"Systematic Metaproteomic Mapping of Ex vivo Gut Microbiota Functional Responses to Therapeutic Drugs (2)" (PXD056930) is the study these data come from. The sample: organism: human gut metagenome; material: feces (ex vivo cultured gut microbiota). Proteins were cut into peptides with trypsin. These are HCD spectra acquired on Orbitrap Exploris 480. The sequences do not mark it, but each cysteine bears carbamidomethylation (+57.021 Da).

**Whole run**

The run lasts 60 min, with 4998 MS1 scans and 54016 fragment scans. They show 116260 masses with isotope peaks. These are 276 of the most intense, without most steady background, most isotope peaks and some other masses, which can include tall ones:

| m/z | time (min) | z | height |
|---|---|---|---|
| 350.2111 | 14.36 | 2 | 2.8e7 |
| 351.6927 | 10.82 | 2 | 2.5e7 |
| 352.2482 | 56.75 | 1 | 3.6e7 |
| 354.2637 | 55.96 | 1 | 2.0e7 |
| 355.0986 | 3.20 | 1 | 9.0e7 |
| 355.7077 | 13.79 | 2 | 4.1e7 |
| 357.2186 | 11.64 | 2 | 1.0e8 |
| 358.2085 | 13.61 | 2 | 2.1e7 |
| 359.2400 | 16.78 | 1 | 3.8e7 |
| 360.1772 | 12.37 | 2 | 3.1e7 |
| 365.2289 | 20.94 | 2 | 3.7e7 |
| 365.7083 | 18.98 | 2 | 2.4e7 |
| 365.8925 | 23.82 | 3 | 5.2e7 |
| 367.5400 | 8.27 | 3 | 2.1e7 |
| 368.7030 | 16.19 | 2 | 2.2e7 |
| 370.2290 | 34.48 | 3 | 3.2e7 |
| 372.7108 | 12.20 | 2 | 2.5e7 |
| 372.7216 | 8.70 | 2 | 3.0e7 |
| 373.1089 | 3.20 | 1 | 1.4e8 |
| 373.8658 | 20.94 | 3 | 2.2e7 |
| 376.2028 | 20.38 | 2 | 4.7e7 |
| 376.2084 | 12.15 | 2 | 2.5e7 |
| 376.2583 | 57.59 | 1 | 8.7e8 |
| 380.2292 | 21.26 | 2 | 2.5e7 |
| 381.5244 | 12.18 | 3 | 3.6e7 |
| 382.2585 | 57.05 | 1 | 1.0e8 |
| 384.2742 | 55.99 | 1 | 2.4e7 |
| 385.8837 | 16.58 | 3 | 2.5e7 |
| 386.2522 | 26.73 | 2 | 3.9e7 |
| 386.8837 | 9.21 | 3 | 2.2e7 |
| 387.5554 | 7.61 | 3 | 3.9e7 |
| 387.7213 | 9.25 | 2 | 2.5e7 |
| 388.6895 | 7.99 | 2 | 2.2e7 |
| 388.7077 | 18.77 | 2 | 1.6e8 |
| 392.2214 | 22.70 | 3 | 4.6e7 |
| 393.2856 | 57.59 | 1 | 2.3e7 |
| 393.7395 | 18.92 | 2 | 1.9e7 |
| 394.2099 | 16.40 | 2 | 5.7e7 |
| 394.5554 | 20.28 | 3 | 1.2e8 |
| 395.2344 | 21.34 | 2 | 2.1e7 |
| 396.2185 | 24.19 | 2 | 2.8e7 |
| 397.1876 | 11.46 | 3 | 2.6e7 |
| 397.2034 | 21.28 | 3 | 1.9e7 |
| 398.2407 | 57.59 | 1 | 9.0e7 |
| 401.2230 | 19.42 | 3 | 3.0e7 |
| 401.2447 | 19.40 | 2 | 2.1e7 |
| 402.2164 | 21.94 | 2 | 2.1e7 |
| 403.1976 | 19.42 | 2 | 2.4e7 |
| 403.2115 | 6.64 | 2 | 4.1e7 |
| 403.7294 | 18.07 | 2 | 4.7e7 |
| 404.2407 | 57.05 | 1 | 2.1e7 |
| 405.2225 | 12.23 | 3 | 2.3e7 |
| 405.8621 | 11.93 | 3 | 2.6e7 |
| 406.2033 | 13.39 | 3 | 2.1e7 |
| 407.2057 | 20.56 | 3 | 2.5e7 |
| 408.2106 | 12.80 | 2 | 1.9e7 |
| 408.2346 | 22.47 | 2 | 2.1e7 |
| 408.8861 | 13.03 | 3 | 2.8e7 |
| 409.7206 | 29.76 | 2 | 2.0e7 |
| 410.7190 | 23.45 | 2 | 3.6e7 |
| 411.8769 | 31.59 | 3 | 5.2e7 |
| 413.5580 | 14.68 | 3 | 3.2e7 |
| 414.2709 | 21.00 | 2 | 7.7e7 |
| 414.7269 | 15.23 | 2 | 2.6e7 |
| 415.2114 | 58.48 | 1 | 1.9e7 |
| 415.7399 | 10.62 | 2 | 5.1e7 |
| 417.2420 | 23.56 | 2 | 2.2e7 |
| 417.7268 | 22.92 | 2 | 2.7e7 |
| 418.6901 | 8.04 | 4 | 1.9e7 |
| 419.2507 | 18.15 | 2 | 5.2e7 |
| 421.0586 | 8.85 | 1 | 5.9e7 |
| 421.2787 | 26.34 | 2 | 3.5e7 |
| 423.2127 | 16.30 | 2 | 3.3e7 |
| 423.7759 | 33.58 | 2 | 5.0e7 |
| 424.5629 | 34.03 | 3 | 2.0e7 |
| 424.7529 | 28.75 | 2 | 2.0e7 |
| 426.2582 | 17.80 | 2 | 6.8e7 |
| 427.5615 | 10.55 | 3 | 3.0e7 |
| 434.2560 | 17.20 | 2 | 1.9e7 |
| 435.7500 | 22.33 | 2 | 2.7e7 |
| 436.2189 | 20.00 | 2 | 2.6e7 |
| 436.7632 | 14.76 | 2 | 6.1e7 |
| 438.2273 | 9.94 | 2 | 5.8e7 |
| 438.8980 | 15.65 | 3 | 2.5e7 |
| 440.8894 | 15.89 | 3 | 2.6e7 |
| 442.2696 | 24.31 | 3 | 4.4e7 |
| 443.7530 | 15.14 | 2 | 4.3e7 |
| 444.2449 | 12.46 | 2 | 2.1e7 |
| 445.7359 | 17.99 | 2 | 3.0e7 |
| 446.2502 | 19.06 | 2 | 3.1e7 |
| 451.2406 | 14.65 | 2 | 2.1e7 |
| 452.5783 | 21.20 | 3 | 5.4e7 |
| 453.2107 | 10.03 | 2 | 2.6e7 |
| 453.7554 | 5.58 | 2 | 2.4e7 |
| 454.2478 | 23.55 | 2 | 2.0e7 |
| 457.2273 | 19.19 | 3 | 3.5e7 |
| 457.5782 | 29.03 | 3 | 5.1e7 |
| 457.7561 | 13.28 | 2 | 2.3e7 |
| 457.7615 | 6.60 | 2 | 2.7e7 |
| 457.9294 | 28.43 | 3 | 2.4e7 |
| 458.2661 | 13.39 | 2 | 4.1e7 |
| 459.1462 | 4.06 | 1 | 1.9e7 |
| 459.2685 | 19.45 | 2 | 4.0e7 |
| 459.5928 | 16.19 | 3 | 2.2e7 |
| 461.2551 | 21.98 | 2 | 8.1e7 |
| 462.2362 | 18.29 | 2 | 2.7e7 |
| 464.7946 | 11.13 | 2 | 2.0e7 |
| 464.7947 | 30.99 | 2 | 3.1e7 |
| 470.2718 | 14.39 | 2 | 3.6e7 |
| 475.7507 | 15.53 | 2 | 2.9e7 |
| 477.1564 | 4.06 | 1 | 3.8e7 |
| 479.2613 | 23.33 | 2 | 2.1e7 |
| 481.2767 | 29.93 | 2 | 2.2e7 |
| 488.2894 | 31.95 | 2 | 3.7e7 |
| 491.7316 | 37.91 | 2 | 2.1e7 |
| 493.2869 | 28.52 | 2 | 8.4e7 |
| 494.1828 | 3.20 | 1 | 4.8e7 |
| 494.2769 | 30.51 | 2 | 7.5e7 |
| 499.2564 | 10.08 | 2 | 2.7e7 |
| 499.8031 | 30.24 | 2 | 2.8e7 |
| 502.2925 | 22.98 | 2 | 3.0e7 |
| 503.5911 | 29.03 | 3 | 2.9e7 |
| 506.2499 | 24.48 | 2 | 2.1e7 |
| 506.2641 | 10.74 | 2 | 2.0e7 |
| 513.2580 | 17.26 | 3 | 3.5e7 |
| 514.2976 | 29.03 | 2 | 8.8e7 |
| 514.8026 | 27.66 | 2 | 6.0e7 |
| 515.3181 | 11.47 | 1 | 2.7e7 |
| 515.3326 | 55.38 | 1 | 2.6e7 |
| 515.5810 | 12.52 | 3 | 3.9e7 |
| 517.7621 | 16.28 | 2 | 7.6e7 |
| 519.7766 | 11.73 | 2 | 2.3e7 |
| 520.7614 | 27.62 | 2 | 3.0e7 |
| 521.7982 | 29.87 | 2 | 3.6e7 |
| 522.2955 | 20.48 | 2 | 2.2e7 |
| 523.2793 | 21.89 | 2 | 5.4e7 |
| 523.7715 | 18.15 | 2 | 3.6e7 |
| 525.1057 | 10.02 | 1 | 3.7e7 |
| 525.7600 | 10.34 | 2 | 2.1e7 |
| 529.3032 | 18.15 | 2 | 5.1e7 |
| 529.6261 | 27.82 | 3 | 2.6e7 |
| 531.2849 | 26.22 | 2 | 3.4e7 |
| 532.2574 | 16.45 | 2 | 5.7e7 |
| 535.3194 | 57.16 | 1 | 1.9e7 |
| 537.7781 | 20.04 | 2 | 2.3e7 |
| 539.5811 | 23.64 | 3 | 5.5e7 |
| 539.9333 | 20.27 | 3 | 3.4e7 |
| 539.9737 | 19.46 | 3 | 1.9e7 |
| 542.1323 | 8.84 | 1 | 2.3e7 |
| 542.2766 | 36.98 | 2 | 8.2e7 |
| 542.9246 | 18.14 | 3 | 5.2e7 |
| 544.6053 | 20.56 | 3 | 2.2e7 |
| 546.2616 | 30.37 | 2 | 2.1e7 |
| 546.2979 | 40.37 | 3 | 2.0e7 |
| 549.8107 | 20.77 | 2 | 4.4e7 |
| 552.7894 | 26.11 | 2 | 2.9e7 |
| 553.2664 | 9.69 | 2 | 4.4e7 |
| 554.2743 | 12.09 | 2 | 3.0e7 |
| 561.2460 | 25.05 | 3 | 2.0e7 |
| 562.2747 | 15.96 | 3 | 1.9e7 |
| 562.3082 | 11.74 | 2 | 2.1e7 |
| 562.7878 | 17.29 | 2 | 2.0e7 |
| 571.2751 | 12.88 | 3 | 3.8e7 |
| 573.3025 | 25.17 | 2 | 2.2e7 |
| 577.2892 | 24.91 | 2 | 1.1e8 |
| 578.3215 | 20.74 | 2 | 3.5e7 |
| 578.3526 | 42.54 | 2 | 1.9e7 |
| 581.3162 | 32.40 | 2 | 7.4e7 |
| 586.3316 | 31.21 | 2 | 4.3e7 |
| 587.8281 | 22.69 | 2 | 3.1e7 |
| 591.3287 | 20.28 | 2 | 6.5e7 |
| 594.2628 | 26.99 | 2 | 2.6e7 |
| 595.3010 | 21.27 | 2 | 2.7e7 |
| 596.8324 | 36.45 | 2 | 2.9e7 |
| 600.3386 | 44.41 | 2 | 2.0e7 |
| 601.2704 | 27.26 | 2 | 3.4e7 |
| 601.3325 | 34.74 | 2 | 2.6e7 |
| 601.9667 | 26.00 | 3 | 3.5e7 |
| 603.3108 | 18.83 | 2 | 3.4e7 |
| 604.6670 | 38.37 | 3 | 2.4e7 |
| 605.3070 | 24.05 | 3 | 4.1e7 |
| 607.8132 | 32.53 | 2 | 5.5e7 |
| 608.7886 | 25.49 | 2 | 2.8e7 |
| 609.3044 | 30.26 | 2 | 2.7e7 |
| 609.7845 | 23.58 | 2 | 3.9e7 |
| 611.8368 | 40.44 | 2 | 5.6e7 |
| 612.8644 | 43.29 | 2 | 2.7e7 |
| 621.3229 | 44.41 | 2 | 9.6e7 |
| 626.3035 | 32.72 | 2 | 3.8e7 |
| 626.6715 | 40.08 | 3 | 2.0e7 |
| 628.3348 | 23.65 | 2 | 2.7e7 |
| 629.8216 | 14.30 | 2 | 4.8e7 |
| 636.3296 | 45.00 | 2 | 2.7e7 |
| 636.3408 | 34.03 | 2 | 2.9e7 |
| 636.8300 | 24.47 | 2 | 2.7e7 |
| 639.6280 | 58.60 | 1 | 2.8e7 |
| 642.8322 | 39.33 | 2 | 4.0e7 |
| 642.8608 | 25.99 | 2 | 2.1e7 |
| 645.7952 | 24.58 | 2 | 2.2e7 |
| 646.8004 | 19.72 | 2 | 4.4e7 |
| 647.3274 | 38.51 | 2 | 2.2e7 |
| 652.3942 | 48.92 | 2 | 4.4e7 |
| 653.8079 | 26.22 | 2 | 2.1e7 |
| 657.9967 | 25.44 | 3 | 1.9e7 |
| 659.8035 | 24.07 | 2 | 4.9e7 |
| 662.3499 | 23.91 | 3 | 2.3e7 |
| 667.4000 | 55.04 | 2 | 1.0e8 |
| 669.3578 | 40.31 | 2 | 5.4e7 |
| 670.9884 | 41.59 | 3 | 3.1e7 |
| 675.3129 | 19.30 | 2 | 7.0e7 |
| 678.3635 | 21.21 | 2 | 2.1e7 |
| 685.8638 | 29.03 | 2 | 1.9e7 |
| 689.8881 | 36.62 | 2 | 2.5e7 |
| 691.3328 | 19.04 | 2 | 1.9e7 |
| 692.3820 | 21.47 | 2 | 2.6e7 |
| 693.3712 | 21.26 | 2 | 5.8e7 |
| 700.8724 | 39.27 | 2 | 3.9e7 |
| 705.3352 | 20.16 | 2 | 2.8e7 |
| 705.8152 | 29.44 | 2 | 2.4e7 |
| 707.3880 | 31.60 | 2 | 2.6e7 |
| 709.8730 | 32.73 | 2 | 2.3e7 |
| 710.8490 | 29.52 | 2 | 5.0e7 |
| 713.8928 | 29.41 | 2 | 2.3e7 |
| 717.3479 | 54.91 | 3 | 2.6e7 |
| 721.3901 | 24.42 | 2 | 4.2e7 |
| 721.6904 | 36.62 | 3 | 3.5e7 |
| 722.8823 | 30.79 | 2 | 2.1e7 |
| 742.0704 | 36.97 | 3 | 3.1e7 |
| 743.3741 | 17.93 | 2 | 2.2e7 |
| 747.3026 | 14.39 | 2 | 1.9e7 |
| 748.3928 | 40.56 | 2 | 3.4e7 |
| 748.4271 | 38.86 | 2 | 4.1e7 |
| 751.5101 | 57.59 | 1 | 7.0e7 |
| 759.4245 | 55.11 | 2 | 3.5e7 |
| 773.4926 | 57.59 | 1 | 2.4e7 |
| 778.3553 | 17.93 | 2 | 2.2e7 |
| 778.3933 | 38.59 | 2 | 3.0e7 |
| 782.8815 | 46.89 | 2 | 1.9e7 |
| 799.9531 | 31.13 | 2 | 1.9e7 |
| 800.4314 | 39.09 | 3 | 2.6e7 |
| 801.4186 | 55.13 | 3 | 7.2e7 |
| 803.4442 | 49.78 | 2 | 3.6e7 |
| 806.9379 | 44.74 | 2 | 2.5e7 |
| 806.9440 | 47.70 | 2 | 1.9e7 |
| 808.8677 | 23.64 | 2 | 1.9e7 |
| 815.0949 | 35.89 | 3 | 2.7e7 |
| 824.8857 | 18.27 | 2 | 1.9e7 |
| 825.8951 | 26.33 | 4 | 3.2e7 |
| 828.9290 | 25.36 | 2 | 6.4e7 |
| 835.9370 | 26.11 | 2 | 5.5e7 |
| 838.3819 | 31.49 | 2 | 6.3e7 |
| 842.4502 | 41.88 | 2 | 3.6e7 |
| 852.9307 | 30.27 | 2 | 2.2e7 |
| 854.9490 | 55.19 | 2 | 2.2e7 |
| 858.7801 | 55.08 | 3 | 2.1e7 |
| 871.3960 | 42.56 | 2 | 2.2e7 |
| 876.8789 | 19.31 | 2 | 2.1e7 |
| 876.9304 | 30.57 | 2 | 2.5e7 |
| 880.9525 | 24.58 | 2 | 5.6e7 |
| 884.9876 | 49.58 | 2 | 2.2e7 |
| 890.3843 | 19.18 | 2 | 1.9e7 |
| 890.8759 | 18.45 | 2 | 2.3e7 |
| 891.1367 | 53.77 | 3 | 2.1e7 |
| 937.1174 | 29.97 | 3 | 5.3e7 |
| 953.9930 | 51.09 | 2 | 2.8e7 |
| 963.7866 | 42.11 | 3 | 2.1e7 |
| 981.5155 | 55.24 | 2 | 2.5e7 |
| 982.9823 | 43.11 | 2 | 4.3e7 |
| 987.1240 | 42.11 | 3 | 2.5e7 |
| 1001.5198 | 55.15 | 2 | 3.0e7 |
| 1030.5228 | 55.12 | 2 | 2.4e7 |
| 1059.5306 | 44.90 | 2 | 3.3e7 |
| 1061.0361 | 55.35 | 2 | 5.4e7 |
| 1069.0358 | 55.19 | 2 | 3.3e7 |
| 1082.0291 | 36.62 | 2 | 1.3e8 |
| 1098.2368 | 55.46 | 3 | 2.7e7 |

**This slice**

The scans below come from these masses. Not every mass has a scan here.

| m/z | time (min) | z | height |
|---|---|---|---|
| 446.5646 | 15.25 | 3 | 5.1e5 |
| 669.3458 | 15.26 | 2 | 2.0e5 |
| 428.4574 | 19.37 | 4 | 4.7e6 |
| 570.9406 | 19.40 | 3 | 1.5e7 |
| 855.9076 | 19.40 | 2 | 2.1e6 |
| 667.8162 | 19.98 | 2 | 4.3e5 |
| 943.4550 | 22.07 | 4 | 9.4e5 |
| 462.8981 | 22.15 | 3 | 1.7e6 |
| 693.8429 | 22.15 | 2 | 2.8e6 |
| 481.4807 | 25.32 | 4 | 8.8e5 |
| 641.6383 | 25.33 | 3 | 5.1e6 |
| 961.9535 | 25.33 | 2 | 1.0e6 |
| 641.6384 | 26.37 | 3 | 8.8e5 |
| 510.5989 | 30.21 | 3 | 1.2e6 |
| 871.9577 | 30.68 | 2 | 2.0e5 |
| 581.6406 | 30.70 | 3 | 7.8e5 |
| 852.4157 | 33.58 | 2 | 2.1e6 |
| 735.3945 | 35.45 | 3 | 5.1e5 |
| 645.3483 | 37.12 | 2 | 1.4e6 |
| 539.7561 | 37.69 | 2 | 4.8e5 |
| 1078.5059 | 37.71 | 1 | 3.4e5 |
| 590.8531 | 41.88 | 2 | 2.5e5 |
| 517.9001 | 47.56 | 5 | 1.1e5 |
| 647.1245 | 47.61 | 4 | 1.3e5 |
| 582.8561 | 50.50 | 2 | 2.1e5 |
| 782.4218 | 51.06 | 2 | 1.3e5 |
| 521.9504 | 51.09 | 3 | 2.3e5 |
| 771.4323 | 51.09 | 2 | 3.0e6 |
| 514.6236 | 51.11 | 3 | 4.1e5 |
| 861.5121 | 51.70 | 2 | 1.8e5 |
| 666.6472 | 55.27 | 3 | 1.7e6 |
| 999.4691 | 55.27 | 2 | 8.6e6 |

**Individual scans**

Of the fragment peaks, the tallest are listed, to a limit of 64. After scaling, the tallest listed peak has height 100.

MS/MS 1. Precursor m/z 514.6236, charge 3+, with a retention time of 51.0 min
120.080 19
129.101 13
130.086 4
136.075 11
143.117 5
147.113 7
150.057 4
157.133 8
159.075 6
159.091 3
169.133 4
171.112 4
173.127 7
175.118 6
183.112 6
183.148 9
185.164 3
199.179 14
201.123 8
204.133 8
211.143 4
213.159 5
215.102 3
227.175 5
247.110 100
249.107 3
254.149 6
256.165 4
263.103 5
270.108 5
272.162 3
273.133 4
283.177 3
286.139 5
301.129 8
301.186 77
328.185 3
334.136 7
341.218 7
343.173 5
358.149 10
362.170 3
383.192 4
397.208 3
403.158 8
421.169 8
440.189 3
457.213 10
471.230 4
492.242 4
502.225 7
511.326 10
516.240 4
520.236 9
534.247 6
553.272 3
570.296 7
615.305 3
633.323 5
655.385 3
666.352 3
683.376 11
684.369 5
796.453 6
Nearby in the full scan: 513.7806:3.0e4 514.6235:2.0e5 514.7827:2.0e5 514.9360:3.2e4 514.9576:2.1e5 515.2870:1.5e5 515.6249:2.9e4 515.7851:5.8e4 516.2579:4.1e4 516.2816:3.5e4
Interpreted peaks:
120.080,immonium F
129.101,y1-18
130.086,y1-17
147.113,y1
173.127,a2
183.112,b2-18
201.123,b2
204.133,y2
254.149,b3-18
256.165,y5(2+)
270.108,GDP internal
272.162,b3
283.177,y3-18
286.139,LGD internal
301.186,y3
328.185,DVI internal
334.136,AFD internal
362.170,FDV internal
383.192,LGDP internal
421.169,SAFD internal
511.326,y5
516.240,b5-18
534.247,b5
615.305,b6-18
633.323,b6
666.352,y7-17
683.376,y7
796.453,y8
Proposed sequence: ISAFDVILGDPIPGK
Assignment confidence: 0.99

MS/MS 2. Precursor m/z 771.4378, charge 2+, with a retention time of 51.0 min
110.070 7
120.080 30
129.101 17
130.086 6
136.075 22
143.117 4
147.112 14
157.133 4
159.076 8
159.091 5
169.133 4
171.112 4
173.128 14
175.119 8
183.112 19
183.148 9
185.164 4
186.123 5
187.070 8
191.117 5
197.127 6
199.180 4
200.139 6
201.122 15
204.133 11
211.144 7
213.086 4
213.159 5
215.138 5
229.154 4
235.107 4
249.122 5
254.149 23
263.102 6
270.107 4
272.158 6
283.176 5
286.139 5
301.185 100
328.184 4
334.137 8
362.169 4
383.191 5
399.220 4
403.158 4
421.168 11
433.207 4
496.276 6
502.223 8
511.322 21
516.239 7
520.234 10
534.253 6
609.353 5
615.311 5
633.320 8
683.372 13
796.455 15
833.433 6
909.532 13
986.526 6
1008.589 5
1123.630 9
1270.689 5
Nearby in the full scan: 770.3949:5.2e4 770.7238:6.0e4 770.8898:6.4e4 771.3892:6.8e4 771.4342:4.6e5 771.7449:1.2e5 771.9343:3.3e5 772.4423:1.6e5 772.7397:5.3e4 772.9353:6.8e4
The same neutral mass as scan 1, at another charge and at about the same time. Recurring here: that scan's b5, b6, y1, y2, y3, y5, y7 and y8.
Interpreted peaks:
120.080,immonium F
129.101,y1-18
130.086,y1-17
143.117,LG-28 internal
147.112,y1
159.076,SA internal
171.112,LG internal
173.128,a2
183.112,b2-18
183.148,PI-28 internal
185.164,VI-28 internal
186.123,y2-18
201.122,b2
204.133,y2
211.144,PI internal
213.086,DP internal
213.159,VI internal
235.107,FD-28 internal
254.149,b3-18
263.102,FD internal
270.107,GDP internal
272.158,b3
283.176,y3-18
286.139,LGD internal
301.185,y3
328.184,DVI internal
334.137,AFD internal
362.169,FDV internal
383.191,LGDP internal
399.220,ILGD internal
421.168,SAFD internal
433.207,AFDV internal
511.322,y5
516.239,b5-18
534.253,b5
615.311,b6-18
633.320,b6
683.372,y7
796.455,y8
909.532,y9
1008.589,y10
1123.630,y11
1270.689,y12
Proposed sequence: ISAFDVILGDPIPGK
Assignment confidence: 0.90

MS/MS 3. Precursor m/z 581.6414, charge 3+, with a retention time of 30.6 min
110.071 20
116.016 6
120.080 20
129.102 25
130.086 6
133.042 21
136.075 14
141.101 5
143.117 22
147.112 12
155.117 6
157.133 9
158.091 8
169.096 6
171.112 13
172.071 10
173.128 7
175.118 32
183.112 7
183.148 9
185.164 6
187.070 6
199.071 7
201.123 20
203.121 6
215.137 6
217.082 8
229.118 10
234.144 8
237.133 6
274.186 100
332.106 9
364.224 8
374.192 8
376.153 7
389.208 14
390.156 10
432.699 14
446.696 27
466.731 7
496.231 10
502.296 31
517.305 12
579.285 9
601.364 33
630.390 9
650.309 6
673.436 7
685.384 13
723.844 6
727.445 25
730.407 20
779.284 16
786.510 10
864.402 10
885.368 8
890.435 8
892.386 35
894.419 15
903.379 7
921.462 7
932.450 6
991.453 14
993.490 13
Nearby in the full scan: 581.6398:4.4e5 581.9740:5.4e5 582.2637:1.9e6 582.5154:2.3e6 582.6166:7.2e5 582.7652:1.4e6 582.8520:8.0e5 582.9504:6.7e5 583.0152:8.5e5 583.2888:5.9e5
Interpreted peaks:
110.071,immonium H
136.075,immonium Y
158.091,y1-17
175.118,y1
201.123,a2
229.118,b2
364.224,y6(2+)
517.305,y4
630.390,y5
727.445,y6
885.368,b8-18
903.379,b8
Proposed sequence: VESYHEGTIPLQTLR
Assignment confidence: 0.90
Probably co-isolated: VHHCMGGLVTDDNCEVLDVR, 4+, precursor 582.26. Ions: b2 237.133, y2 274.186, b3 374.192, y4 502.296, y5 601.364, y6 730.407, y7 890.435, b8 892.386, b9 991.453

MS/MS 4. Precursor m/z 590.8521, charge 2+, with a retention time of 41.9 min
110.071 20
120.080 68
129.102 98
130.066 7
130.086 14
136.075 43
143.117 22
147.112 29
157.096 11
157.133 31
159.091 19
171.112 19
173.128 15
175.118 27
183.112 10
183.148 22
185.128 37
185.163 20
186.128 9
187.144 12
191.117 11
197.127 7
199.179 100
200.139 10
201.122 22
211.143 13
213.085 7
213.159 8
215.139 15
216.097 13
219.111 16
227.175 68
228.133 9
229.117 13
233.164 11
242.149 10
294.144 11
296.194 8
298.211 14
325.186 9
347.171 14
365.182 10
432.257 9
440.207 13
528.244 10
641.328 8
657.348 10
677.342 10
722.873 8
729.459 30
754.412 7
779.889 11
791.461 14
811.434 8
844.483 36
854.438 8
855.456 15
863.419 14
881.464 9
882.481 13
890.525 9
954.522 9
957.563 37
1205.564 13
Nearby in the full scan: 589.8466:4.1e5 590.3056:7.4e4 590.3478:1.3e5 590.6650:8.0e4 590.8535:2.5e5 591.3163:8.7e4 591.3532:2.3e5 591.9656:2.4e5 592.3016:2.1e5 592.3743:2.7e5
Interpreted peaks:
129.102,y1-18
130.086,y1-17
136.075,immonium Y
147.112,y1
199.179,a2
227.175,b2
294.144,y2
347.171,y3-18
365.182,y3
528.244,y4
641.328,y5
754.412,y6
791.461,y7-64
855.456,y7
890.525,y8-64
954.522,y8
Proposed sequence: ILVTLLYAM(ox)K
Assignment confidence: 0.99

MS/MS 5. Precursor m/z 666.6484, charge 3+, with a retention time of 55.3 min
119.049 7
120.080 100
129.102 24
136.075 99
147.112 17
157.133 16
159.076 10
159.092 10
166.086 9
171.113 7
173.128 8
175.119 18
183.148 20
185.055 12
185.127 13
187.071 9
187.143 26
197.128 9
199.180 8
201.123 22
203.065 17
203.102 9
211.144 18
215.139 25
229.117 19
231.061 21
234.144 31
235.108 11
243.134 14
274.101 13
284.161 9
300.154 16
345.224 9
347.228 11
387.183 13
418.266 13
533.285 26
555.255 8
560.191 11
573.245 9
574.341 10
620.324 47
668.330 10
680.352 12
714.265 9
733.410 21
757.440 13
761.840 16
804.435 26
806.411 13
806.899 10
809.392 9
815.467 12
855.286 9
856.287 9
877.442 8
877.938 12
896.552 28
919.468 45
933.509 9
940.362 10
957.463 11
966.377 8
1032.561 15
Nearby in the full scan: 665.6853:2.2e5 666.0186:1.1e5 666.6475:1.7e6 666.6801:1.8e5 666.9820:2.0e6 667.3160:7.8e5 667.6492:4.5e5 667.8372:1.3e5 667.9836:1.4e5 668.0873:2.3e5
Interpreted peaks:
129.102,y1-18
136.075,immonium Y
147.112,y1
201.123,y4-17(2+)
203.065,a2
231.061,b2
234.144,y2
274.101,SDA internal
300.154,AID internal
347.228,y3
387.183,DAIS internal
418.266,y4
533.285,y5
560.191,b6
620.324,y6
714.265,b8-18
733.410,y7
804.435,y8
919.468,y9
966.377,b10
1032.561,y10
Proposed sequence: DDSGNAATYAIDAISDAISK
Assignment confidence: 0.99

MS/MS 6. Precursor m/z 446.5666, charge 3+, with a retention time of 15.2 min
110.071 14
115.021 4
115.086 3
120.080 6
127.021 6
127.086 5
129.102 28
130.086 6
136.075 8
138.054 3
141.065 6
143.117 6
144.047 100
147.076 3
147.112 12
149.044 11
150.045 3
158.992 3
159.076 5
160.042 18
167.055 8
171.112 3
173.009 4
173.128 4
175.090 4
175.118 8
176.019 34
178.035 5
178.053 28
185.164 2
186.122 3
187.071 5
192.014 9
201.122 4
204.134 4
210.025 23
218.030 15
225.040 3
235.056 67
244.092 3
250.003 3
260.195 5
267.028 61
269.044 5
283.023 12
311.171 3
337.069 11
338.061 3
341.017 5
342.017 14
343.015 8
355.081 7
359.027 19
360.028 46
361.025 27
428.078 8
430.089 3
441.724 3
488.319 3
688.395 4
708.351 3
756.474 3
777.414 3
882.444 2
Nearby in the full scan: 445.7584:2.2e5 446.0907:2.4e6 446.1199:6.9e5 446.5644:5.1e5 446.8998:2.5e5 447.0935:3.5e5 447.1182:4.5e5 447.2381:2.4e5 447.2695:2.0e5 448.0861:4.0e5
Interpreted peaks:
110.071,immonium H
147.076,y1
159.076,a2
187.071,b2
244.092,b3
441.724,y8(2+)
882.444,y8
Proposed sequence: ADGLVDANAHKVQ
Assignment confidence: 0.90

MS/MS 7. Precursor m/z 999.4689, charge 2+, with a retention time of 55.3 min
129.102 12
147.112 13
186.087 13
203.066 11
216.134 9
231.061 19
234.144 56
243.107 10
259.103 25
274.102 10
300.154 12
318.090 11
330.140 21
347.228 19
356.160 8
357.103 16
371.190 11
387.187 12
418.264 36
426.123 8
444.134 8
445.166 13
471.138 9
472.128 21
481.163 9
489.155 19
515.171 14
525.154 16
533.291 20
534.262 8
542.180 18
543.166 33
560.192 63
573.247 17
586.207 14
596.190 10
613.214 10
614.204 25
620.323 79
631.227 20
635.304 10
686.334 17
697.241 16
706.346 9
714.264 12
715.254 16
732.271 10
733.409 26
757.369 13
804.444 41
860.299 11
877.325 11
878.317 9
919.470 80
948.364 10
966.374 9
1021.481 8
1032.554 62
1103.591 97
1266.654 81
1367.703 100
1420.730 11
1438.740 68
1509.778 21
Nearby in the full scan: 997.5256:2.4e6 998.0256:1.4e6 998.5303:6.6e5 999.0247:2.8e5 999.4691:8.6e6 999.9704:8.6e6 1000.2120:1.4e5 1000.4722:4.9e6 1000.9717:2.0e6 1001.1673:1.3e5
Same neutral mass as scan 5, in a different charge state and at about the same time. Recurring here: that scan's y3, y4, y5, y6, y7, y8, y9 and y10.
Interpreted peaks:
129.102,y1-18
147.112,y1
186.087,NA internal
203.066,a2
216.134,y2-18
231.061,b2
234.144,y2
243.107,GNA internal
259.103,SGN internal
274.102,SDA internal
300.154,AID internal
318.090,b3
330.140,SGNA internal
347.228,y3
357.103,b4-18
371.190,AIDA internal
387.187,DAIS internal
418.264,y4
472.128,b5-17
489.155,b5
533.291,y5
542.180,b6-18
543.166,b6-17
560.192,b6
613.214,b7-18
614.204,b7-17
620.323,y6
631.227,b7
714.264,b8-18
715.254,b8-17
732.271,b8
733.409,y7
804.444,y8
877.325,b9-18
878.317,b9-17
919.470,y9
948.364,b10-18
966.374,b10
1032.554,y10
1103.591,y11
1266.654,y12
1367.703,y13
1420.730,y14-18
1438.740,y14
1509.778,y15
Proposed sequence: DDSGNAATYAIDAISDAISK
Assignment confidence: 0.99

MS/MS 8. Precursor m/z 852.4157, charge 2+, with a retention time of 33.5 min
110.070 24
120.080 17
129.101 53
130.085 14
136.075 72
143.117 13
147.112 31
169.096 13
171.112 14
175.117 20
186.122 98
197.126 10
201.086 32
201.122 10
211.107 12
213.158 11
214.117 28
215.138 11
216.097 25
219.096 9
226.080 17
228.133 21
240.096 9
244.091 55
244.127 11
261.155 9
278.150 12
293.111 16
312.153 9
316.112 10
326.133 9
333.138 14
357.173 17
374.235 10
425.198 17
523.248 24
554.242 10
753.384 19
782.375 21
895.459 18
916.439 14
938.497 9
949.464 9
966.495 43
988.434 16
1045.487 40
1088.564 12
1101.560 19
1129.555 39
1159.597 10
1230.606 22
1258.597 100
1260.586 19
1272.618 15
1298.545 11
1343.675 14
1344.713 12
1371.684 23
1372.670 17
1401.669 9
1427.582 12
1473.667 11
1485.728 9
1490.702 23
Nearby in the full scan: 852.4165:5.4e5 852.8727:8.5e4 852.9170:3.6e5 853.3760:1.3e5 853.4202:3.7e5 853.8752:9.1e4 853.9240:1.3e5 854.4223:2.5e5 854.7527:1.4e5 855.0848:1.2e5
Interpreted peaks:
136.075,immonium Y
169.096,PA internal
186.122,a2
197.126,VP internal
201.086,y2-18
214.117,b2
216.097,NE-28 internal
219.096,y2
226.080,NE-18 internal
228.133,IN internal
244.091,NE internal
293.111,YE internal
316.112,y3-17
333.138,y3
357.173,EIN internal
782.375,b7
895.459,b8
938.497,a9
949.464,b9-17
966.495,b9
1101.560,a10
1129.555,b10
1230.606,a11
1258.597,b11
1371.684,b12
1473.667,y13-17
1485.728,b13
1490.702,y13
Proposed sequence: NVPARDEIAYEINEA
Assignment confidence: 0.99

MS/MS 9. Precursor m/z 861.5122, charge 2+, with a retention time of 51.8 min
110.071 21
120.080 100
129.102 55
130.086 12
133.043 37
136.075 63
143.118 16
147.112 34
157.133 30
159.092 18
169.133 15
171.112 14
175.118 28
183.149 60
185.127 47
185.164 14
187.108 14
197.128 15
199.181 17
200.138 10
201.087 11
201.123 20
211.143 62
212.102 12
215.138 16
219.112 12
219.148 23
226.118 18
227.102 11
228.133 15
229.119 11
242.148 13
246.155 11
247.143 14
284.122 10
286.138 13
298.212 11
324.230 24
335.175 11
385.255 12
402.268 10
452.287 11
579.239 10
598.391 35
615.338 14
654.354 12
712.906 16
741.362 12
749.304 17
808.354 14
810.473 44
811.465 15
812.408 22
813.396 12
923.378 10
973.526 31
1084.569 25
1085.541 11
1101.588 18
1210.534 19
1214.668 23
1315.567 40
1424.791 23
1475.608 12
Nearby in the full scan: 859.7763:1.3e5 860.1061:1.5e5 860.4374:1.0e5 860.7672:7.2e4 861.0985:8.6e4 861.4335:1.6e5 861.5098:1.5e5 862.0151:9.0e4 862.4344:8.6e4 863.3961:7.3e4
Interpreted peaks:
129.102,y1-18
130.086,y1-17
136.075,immonium Y
147.112,y1
157.133,a2
185.127,b2
200.138,y2-18
201.123,y2-17
298.212,b3
402.268,y4
452.287,PIIQ internal
598.391,y6
712.906,y13(2+)
810.473,y8
973.526,y9
1084.569,y10-17
1101.588,y10
1214.668,y11
1424.791,y13
Proposed sequence: ALLPIIQYPDPVLAAK
Assignment confidence: 0.99

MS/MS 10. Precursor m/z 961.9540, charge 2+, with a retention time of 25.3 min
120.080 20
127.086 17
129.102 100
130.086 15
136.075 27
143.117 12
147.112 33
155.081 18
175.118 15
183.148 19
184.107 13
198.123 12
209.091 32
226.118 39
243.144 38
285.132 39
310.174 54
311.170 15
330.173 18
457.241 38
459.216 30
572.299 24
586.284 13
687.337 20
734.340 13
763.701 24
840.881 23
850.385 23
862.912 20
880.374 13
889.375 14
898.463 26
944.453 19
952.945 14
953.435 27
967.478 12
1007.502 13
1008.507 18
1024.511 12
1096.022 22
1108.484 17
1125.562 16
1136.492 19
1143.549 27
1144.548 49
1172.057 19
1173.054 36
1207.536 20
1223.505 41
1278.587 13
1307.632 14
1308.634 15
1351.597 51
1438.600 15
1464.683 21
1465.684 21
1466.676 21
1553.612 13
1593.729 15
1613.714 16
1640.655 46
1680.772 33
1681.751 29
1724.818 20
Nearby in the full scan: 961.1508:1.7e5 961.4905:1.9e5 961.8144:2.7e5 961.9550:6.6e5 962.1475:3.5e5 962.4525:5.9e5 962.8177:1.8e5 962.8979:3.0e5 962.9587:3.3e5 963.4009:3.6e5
Interpreted peaks:
120.080,immonium F
129.102,y1-18
130.086,y1-17
136.075,immonium Y
147.112,y1
226.118,b2-17
243.144,b2
310.174,y2
330.173,b3
457.241,y3
459.216,b4
572.299,b5
586.284,y4
840.881,y13(2+)
880.374,b14-17(2+)
952.945,precursor-18(2+)
953.435,precursor-17(2+)
1351.597,y10
1464.683,y11
1465.684,y11 isotope
1466.676,y11 2nd isotope
1593.729,y12
1613.714,b13
1680.772,y13
Proposed sequence: NKSEITDEEYKEFYK
Assignment confidence: 0.99

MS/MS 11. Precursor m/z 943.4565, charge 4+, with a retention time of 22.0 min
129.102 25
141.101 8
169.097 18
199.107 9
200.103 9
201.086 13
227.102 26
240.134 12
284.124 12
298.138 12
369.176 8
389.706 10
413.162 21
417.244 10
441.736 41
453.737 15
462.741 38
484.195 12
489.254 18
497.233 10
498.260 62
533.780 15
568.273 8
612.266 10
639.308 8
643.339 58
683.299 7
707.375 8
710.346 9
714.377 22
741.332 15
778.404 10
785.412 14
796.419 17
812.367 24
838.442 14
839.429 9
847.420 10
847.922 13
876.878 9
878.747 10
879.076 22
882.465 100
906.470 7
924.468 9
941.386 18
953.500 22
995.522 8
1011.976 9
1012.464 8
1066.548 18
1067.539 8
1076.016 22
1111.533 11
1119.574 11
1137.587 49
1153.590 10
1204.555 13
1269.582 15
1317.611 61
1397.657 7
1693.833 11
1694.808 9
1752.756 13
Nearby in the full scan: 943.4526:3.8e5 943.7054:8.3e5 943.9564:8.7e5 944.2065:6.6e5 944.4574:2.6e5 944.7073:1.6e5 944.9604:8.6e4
Interpreted peaks:
129.102,y1-18
141.101,AP-28 internal
169.097,AP internal
199.107,PE-28 internal
200.103,AQ internal
201.086,b2
227.102,PE internal
240.134,AAP internal
284.124,PEG internal
298.138,PEA internal
369.176,PEAA internal
389.706,b8-18(2+)
413.162,PEGE internal
417.244,y5
441.736,y10(2+)
453.737,b9-18(2+)
462.741,b9(2+)
489.254,b10-18(2+)
497.233,PEAAQ internal
498.260,b10(2+)
533.780,b11(2+)
568.273,PEAAQA internal
643.339,y7
707.375,b7-18
714.377,y8
778.404,b8-18
785.412,y9
796.419,b8
847.420,y18(2+)
847.922,y18(2+) isotope
878.747,y28(3+)
879.076,y28(3+) isotope
882.465,y10
906.470,b9-18
924.468,b9
953.500,y11
995.522,b10
1011.976,y21(2+)
1066.548,b11
1076.016,y23(2+)
1111.533,y24(2+)
1119.574,b12-18
1137.587,b12
1153.590,y13
1204.555,y26(2+)
1317.611,y28(2+)
1397.657,y15
1693.833,y18
Proposed sequence: EAVKPEAAQAAAPEGEAGAAEEPKAEDAEAPAAPEAAGAK
Assignment confidence: 0.90

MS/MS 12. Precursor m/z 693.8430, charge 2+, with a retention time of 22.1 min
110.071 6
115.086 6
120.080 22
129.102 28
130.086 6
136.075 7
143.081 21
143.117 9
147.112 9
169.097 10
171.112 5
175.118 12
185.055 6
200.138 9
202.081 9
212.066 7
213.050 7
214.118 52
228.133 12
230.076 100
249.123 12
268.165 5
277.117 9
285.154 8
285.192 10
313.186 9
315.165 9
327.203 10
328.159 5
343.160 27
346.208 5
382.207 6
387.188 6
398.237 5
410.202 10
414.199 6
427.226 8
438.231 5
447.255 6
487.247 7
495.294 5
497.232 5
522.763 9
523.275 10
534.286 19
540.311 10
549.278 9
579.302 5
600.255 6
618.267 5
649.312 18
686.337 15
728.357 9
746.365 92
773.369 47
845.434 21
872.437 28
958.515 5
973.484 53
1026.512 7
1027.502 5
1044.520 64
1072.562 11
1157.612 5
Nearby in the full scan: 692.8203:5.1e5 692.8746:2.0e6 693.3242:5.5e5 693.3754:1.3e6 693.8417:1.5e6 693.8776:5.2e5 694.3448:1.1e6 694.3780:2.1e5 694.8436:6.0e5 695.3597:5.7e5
Interpreted peaks:
110.071,immonium H
175.118,y1
200.138,NI-28 internal
202.081,a2
212.066,b2-18
213.050,b2-17
228.133,NI internal
230.076,b2
315.165,a3
343.160,b3
387.188,y6(2+)
414.199,b4
487.247,y8(2+)
497.232,b5-18
522.763,y9(2+)
549.278,y4
579.302,y10(2+)
686.337,y5
773.369,y6
872.437,y7
973.484,y8
1026.512,y9-18
1027.502,y9-17
1044.520,y9
1157.612,y10
Proposed sequence: DNIATVSHCITR
Assignment confidence: 0.99
Probably co-isolated: GAAQNIIPSSTGAAK, 2+, precursor 693.37. Ions: y1 147.112, b4 328.159, y4 346.208, y5 447.255, y6 534.286

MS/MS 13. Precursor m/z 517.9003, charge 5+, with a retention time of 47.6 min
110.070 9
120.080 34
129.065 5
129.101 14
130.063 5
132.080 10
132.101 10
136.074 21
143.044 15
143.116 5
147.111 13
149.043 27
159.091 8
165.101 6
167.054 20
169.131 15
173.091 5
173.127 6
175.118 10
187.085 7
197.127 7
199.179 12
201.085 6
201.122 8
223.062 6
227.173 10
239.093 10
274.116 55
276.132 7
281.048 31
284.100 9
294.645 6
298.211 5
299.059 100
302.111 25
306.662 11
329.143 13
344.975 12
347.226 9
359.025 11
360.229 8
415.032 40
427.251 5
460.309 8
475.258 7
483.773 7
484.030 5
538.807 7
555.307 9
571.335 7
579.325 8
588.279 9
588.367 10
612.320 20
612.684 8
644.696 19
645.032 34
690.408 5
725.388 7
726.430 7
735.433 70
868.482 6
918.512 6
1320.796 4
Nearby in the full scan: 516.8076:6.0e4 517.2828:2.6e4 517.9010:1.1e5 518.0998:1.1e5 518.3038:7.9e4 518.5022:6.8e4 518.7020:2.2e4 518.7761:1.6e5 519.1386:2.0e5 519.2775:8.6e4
Interpreted peaks:
110.070,immonium H
159.091,y4(3+)
175.118,y1
199.179,a2
227.173,b2
298.211,b3
306.662,y5(2+)
360.229,y3
427.251,b4
475.258,y4
555.307,b5
579.325,y15(3+)
612.320,y5
644.696,y17(3+)
645.032,y17(3+) isotope
725.388,y6
868.482,y15(2+)
Proposed sequence: IIAEQVPVIERVEALSLIHDGKR
Assignment confidence: 0.90

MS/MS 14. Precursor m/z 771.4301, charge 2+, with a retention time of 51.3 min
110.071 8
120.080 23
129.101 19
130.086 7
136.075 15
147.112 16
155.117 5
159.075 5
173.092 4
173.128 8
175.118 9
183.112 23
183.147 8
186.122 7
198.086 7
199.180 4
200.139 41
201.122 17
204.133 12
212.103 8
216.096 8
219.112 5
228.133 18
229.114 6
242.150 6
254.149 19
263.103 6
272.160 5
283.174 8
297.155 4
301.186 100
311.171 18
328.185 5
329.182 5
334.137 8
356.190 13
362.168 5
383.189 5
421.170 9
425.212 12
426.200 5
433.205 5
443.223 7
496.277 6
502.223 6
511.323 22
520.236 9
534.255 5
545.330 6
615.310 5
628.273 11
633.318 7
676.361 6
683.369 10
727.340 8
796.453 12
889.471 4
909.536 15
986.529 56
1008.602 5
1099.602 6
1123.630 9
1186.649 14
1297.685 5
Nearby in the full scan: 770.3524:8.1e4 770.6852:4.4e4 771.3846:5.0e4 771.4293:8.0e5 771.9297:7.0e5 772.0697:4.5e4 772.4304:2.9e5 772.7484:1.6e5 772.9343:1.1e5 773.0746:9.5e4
The same neutral mass as scan 1, in a different charge state and at about the same time. Shared peaks include scan 1's b5, b6, y1, y2, y3, y5, y7 and y8.
Interpreted peaks:
120.080,immonium F
129.101,y1-18
130.086,y1-17
147.112,y1
159.075,SA internal
173.128,a2
183.112,b2-18
186.122,y2-18
201.122,b2
204.133,y2
219.112,AF internal
254.149,b3-18
263.103,FD internal
272.160,b3
283.174,y3-18
301.186,y3
328.185,DVI internal
334.137,AFD internal
362.168,FDV internal
383.189,LGDP internal
421.170,SAFD internal
433.205,AFDV internal
511.323,y5
534.255,b5
615.310,b6-18
633.318,b6
683.369,y7
796.453,y8
909.536,y9
1008.602,y10
1123.630,y11
Proposed sequence: ISAFDVILGDPIPGK
Assignment confidence: 0.99
Probably co-isolated: NLQSLPNVMADVLK, 2+, precursor 771.42. Ions: b2 228.133, b3 356.190, b4 443.223, y5 545.330, y8 889.471, y9 986.529, y11 1186.649

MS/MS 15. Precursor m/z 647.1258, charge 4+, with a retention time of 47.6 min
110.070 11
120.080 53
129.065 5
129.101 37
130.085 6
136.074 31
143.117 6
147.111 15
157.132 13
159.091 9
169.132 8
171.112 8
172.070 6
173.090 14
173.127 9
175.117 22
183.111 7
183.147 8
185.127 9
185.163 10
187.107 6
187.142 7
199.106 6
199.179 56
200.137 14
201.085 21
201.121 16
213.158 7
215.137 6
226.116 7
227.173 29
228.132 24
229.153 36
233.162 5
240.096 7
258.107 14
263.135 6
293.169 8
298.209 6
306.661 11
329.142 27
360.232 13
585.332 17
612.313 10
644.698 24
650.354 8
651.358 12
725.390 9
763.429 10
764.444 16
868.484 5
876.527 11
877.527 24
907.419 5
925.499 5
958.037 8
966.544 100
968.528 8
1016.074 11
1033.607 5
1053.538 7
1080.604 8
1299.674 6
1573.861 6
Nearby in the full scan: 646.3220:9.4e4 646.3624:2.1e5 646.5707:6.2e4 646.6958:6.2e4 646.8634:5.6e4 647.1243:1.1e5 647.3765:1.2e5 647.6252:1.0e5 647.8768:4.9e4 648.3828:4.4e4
Same neutral mass as scan 13, in a different charge state and at about the same time. Shared peaks include scan 13's y1, y3, y4(3+), y5, y5(2+), y6, y15(2+) and y17(3+).
Interpreted peaks:
110.070,immonium H
159.091,y4(3+)
175.117,y1
199.179,a2
227.173,b2
298.209,b3
306.661,y5(2+)
329.142,AEQ internal
360.232,y3
612.313,y5
644.698,y17(3+)
725.390,y6
763.429,y20(3+)
868.484,y15(2+)
958.037,y17-17(2+)
966.544,y17(2+)
1016.074,y18(2+)
Proposed sequence: IIAEQVPVIERVEALSLIHDGKR
Assignment confidence: 0.90

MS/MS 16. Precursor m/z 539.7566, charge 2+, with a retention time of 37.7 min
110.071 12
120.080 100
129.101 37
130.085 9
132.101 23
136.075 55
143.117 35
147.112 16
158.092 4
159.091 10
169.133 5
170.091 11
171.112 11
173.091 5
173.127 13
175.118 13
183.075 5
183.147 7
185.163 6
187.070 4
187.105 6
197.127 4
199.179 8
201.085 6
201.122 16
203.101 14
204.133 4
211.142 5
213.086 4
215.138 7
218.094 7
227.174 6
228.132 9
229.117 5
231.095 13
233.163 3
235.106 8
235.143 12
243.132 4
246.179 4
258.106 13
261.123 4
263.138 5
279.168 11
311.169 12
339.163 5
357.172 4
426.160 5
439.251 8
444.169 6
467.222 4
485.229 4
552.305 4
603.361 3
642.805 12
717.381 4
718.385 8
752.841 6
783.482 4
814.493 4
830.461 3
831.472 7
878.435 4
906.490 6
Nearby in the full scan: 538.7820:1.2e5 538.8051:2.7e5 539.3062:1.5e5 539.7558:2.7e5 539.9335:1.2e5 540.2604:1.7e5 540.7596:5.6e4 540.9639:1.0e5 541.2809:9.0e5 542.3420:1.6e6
Interpreted peaks:
120.080,immonium F
132.101,y1
173.091,a2
183.075,b2-18
201.085,b2
228.132,AGV internal
258.106,b3
279.168,y2
339.163,b4-18
357.172,b4
444.169,QEAD internal
467.222,b5-18
485.229,b5
Proposed sequence: EAGVQEADFL
Assignment confidence: 0.85

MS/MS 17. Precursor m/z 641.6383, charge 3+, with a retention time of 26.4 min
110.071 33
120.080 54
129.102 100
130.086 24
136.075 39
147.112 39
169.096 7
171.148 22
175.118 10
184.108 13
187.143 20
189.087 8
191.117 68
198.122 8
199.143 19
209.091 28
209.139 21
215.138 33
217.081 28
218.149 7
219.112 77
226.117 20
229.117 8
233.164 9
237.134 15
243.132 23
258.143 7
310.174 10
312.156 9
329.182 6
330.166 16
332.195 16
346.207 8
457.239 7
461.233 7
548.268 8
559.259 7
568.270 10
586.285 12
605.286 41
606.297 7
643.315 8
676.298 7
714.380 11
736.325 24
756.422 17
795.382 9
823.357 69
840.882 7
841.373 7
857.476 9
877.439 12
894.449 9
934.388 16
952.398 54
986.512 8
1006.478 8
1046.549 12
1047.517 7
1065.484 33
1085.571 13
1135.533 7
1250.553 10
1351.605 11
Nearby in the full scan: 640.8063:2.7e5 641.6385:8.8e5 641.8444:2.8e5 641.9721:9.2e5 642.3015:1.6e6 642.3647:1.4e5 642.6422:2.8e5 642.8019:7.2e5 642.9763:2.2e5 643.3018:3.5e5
Same neutral mass as scan 10, in a different charge state. Recurring here: scan 10's y1, y2, y3, y4, y10 and y13(2+).
Interpreted peaks:
120.080,immonium F
129.102,y1-18
130.086,y1-17
136.075,immonium Y
147.112,y1
226.117,b2-17
310.174,y2
312.156,SEI-18 internal
330.166,SEI internal
457.239,y3
559.259,y8-18(2+)
568.270,y8(2+)
586.285,y4
676.298,y10(2+)
714.380,y5
840.882,y13(2+)
877.439,y6
1006.478,y7
1135.533,y8
1250.553,y9
1351.605,y10
Proposed sequence: NKSEITDEEYKEFYK
Assignment confidence: 0.99
Probably co-isolated: AFLESMGSDQAK, 2+, precursor 642.30. Ions: y2 218.149, b2 219.112, b3 332.195, y3 346.207, y4 461.233, b5 548.268, y6 605.286, b7 736.325, b8 823.357, y9 952.398, y10 1065.484

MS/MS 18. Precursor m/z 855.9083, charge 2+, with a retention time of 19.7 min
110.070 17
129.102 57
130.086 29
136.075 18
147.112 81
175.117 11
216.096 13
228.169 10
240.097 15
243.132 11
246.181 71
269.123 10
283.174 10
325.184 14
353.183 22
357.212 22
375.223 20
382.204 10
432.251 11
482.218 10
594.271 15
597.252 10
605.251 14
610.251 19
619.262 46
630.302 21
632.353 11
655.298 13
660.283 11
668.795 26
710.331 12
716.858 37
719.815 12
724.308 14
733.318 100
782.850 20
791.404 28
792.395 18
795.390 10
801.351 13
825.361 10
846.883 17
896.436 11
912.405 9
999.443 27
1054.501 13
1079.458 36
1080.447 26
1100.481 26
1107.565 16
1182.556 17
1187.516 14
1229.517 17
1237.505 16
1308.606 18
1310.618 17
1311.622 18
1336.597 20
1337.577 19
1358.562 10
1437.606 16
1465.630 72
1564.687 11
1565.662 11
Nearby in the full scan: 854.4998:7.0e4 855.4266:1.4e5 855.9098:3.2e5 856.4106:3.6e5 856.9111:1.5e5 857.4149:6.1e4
Interpreted peaks:
110.070,immonium H
129.102,y1-18
130.086,y1-17
136.075,immonium Y
147.112,y1
228.169,y2-18
246.181,y2
357.212,y3-18
375.223,y3
610.251,b11-18(2+)
619.262,b11(2+)
632.353,y6
660.283,b12-17(2+)
668.795,b12(2+)
716.858,y13(2+)
724.308,b13-18(2+)
733.318,b13(2+)
782.850,b14(2+)
846.883,precursor-18(2+)
1079.458,b9
1107.565,y10
1237.505,b11
1336.597,b12
1465.630,b13
1564.687,b14
Proposed sequence: YDSTHGRFDGTVEVK
Assignment confidence: 0.99

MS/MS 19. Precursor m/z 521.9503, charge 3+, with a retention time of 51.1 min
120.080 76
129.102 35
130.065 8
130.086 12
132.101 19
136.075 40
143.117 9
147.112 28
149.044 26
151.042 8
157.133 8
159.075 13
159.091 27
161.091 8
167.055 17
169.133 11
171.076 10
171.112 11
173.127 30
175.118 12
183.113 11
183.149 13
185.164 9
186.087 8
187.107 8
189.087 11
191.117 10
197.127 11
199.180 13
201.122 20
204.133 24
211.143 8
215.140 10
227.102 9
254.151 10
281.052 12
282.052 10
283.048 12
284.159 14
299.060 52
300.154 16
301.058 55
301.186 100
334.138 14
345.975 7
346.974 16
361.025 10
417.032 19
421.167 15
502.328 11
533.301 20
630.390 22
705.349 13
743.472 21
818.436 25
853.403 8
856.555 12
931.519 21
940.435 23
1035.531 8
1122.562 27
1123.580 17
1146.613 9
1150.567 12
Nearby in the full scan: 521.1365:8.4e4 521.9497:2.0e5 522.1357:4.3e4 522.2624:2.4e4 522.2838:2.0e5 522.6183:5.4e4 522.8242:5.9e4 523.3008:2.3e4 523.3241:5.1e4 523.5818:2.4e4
Compared with scan 2, the neutral mass is about 21.97 Da heavier. The peaks in common include scan 2's b2, y1, y2 and y3. Shifted by that mass: scan 2's y7 to 705.349, y8 to 818.436, y9 to 931.519.
Interpreted peaks:
120.080,immonium F
129.102,y1-18
130.086,y1-17
147.112,y1
173.127,a2
183.113,b2-18
187.107,y2-17
201.122,b2
204.133,y2
254.151,b3-18
284.159,y3-17
301.186,y3
334.138,AFD internal
421.167,SAFD internal
705.349,y7
818.436,y8
931.519,y9
1150.567,b11
Proposed sequence: ISAFDVILGDPIPGK, carrying a sodium ion in place of a proton (+21.982 Da) at an undetermined site
Assignment confidence: 0.90

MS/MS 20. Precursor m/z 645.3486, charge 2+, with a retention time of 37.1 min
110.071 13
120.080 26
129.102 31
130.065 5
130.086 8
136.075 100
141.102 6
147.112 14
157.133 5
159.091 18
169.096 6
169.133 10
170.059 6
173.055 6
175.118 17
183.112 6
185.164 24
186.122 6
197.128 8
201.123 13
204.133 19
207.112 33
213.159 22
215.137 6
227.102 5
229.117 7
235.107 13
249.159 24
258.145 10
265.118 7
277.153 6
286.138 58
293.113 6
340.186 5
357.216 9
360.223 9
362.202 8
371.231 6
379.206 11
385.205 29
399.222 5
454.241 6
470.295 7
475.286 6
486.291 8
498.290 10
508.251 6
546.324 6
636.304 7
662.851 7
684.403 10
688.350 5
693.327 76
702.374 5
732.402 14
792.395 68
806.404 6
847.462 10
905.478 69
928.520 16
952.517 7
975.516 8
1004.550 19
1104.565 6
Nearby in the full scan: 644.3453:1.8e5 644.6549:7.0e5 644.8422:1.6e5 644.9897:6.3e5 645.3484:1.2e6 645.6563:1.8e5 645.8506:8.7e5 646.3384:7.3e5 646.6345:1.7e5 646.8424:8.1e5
Interpreted peaks:
120.080,immonium F
173.055,b2
175.118,y1
185.164,IV-28 internal
201.123,DI-28 internal
213.159,IV internal
229.117,DI internal
258.145,a3
286.138,b3
379.206,y3
385.205,b4
470.295,a5
498.290,b5
508.251,y4
636.304,y5
693.327,y6
792.395,y7
905.478,y8
1004.550,y9
Proposed sequence: GDIVLVGQEFGR
Assignment confidence: 0.99

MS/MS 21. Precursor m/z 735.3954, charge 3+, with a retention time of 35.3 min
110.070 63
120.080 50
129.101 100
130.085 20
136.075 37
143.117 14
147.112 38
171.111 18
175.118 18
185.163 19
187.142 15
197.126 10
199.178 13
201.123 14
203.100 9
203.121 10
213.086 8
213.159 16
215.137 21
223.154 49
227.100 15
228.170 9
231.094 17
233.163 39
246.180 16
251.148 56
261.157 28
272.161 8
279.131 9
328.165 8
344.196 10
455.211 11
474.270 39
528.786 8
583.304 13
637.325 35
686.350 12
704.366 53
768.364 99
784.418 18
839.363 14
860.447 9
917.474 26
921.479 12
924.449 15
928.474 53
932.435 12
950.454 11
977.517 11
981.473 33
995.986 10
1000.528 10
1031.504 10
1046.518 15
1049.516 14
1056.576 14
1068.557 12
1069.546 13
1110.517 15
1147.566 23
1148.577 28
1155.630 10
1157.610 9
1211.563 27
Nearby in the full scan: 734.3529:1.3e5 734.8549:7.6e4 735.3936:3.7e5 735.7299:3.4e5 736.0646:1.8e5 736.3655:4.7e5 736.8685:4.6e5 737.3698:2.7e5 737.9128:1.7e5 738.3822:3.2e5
Interpreted peaks:
110.070,immonium H
129.101,y1-18
130.085,y1-17
147.112,y1
223.154,a2
228.170,y2-18
246.180,y2
251.148,b2
328.165,VPM internal
455.211,IDPE internal
474.270,y4
528.786,y9(2+)
637.325,b6
784.418,y14(2+)
928.474,y8
932.435,b9-18
950.454,b9
977.517,y18(2+)
1031.504,b10-18
1049.516,b10
1056.576,y9
1148.577,b11
1155.630,y10
Proposed sequence: HLTGIDPESVVKPEEVPMVK
Assignment confidence: 0.90

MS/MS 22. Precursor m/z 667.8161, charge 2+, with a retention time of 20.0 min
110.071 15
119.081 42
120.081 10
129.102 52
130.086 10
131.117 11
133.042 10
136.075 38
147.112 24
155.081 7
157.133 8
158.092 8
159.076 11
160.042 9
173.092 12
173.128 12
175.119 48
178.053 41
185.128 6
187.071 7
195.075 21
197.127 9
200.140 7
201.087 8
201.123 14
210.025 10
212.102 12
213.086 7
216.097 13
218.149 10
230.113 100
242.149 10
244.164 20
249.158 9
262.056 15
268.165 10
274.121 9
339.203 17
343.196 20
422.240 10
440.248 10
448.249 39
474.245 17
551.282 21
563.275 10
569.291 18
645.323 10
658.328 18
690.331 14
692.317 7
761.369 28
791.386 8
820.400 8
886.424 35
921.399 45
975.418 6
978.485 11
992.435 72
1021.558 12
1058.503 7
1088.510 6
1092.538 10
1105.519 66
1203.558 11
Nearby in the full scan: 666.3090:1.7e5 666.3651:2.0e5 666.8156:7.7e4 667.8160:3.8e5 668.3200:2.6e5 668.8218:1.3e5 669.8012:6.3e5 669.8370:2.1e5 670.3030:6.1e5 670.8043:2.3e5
Interpreted peaks:
133.042,immonium C(cam)
158.092,y1-17
175.119,y1
212.102,b2-18
213.086,b2-17
230.113,b2
343.196,b3
690.331,y5
761.369,y6
921.399,y7
975.418,y8-17
992.435,y8
1105.519,y9
Proposed sequence: TQLACAQNCLR
Assignment confidence: 0.99

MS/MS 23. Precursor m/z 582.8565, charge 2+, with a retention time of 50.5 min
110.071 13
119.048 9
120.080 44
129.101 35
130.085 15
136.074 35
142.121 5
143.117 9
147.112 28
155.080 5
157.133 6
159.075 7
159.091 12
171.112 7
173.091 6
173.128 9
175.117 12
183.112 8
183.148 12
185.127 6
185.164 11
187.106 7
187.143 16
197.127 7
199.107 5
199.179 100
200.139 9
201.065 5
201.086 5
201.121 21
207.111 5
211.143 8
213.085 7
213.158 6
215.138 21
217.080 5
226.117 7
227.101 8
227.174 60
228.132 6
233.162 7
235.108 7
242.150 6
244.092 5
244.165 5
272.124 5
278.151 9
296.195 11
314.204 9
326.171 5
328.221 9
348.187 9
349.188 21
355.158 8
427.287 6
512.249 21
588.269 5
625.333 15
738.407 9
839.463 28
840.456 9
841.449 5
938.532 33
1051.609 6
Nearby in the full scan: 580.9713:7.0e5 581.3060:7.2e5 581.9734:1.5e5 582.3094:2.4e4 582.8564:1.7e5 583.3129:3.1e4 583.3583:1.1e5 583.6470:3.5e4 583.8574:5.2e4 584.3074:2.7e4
Compared with scan 4, this peptide measures about 15.99 Da lighter. Shared peaks include that scan's b2 and y1. Moved by the same mass: that scan's y2 to 278.151, y3 to 349.188, y4 to 512.249, y5 to 625.333, y7 to 839.463.
Interpreted peaks:
129.101,y1-18
130.085,y1-17
136.074,immonium Y
147.112,y1
173.128,VT-28 internal
183.112,VT-18 internal
185.164,LV-28 internal
187.143,TL-28 internal
197.127,TL-18 internal
199.179,a2
201.121,VT internal
207.111,YA-28 internal
213.158,LV internal
215.138,TL internal
227.174,b2
235.108,YA internal
278.151,y2
296.195,LVT-18 internal
314.204,LVT internal
328.221,TLL internal
348.187,LYA internal
349.188,y3
427.287,b4
512.249,y4
625.333,y5
839.463,y7
938.532,y8
1051.609,y9
Proposed sequence: ILVTLLYAMK
Assignment confidence: 0.99

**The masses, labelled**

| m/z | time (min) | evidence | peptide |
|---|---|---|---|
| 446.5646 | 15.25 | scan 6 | ADGLVDANAHKVQ |
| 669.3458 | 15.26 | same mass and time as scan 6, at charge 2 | ADGLVDANAHKVQ |
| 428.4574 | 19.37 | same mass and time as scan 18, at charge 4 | YDSTHGRFDGTVEVK |
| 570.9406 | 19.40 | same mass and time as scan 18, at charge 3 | YDSTHGRFDGTVEVK |
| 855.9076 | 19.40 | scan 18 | YDSTHGRFDGTVEVK |
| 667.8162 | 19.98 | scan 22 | TQLACAQNCLR |
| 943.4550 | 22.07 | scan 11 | EAVKPEAAQAAAPEGEAGAAEEPKAEDAEAPAAPEAAGAK |
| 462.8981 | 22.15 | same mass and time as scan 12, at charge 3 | DNIATVSHCITR |
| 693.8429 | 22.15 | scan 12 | DNIATVSHCITR |
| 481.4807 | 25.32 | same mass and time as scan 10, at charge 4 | NKSEITDEEYKEFYK |
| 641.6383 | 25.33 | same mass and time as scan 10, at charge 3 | NKSEITDEEYKEFYK |
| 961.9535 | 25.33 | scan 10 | NKSEITDEEYKEFYK |
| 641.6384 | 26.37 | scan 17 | NKSEITDEEYKEFYK |
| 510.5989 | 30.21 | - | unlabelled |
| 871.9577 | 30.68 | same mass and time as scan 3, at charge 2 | VESYHEGTIPLQTLR |
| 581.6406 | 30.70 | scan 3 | VESYHEGTIPLQTLR |
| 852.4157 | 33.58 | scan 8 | NVPARDEIAYEINEA |
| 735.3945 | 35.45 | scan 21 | HLTGIDPESVVKPEEVPMVK |
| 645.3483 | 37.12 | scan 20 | GDIVLVGQEFGR |
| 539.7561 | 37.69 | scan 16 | EAGVQEADFL |
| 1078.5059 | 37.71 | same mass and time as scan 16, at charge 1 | EAGVQEADFL |
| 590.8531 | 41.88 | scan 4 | ILVTLLYAM(ox)K |
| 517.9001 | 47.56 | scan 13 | IIAEQVPVIERVEALSLIHDGKR |
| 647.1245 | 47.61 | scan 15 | IIAEQVPVIERVEALSLIHDGKR |
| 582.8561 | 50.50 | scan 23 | ILVTLLYAMK |
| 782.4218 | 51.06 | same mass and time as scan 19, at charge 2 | ISAFDVILGDPIPGK with a sodium ion in place of a proton (+21.982 Da) (unlocalised) |
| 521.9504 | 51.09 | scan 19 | ISAFDVILGDPIPGK with a sodium ion in place of a proton (+21.982 Da) (unlocalised) |
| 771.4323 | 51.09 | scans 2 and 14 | ISAFDVILGDPIPGK |
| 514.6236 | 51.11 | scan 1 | ISAFDVILGDPIPGK |
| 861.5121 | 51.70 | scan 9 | ALLPIIQYPDPVLAAK |
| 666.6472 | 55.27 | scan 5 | DDSGNAATYAIDAISDAISK |
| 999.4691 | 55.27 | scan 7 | DDSGNAATYAIDAISDAISK |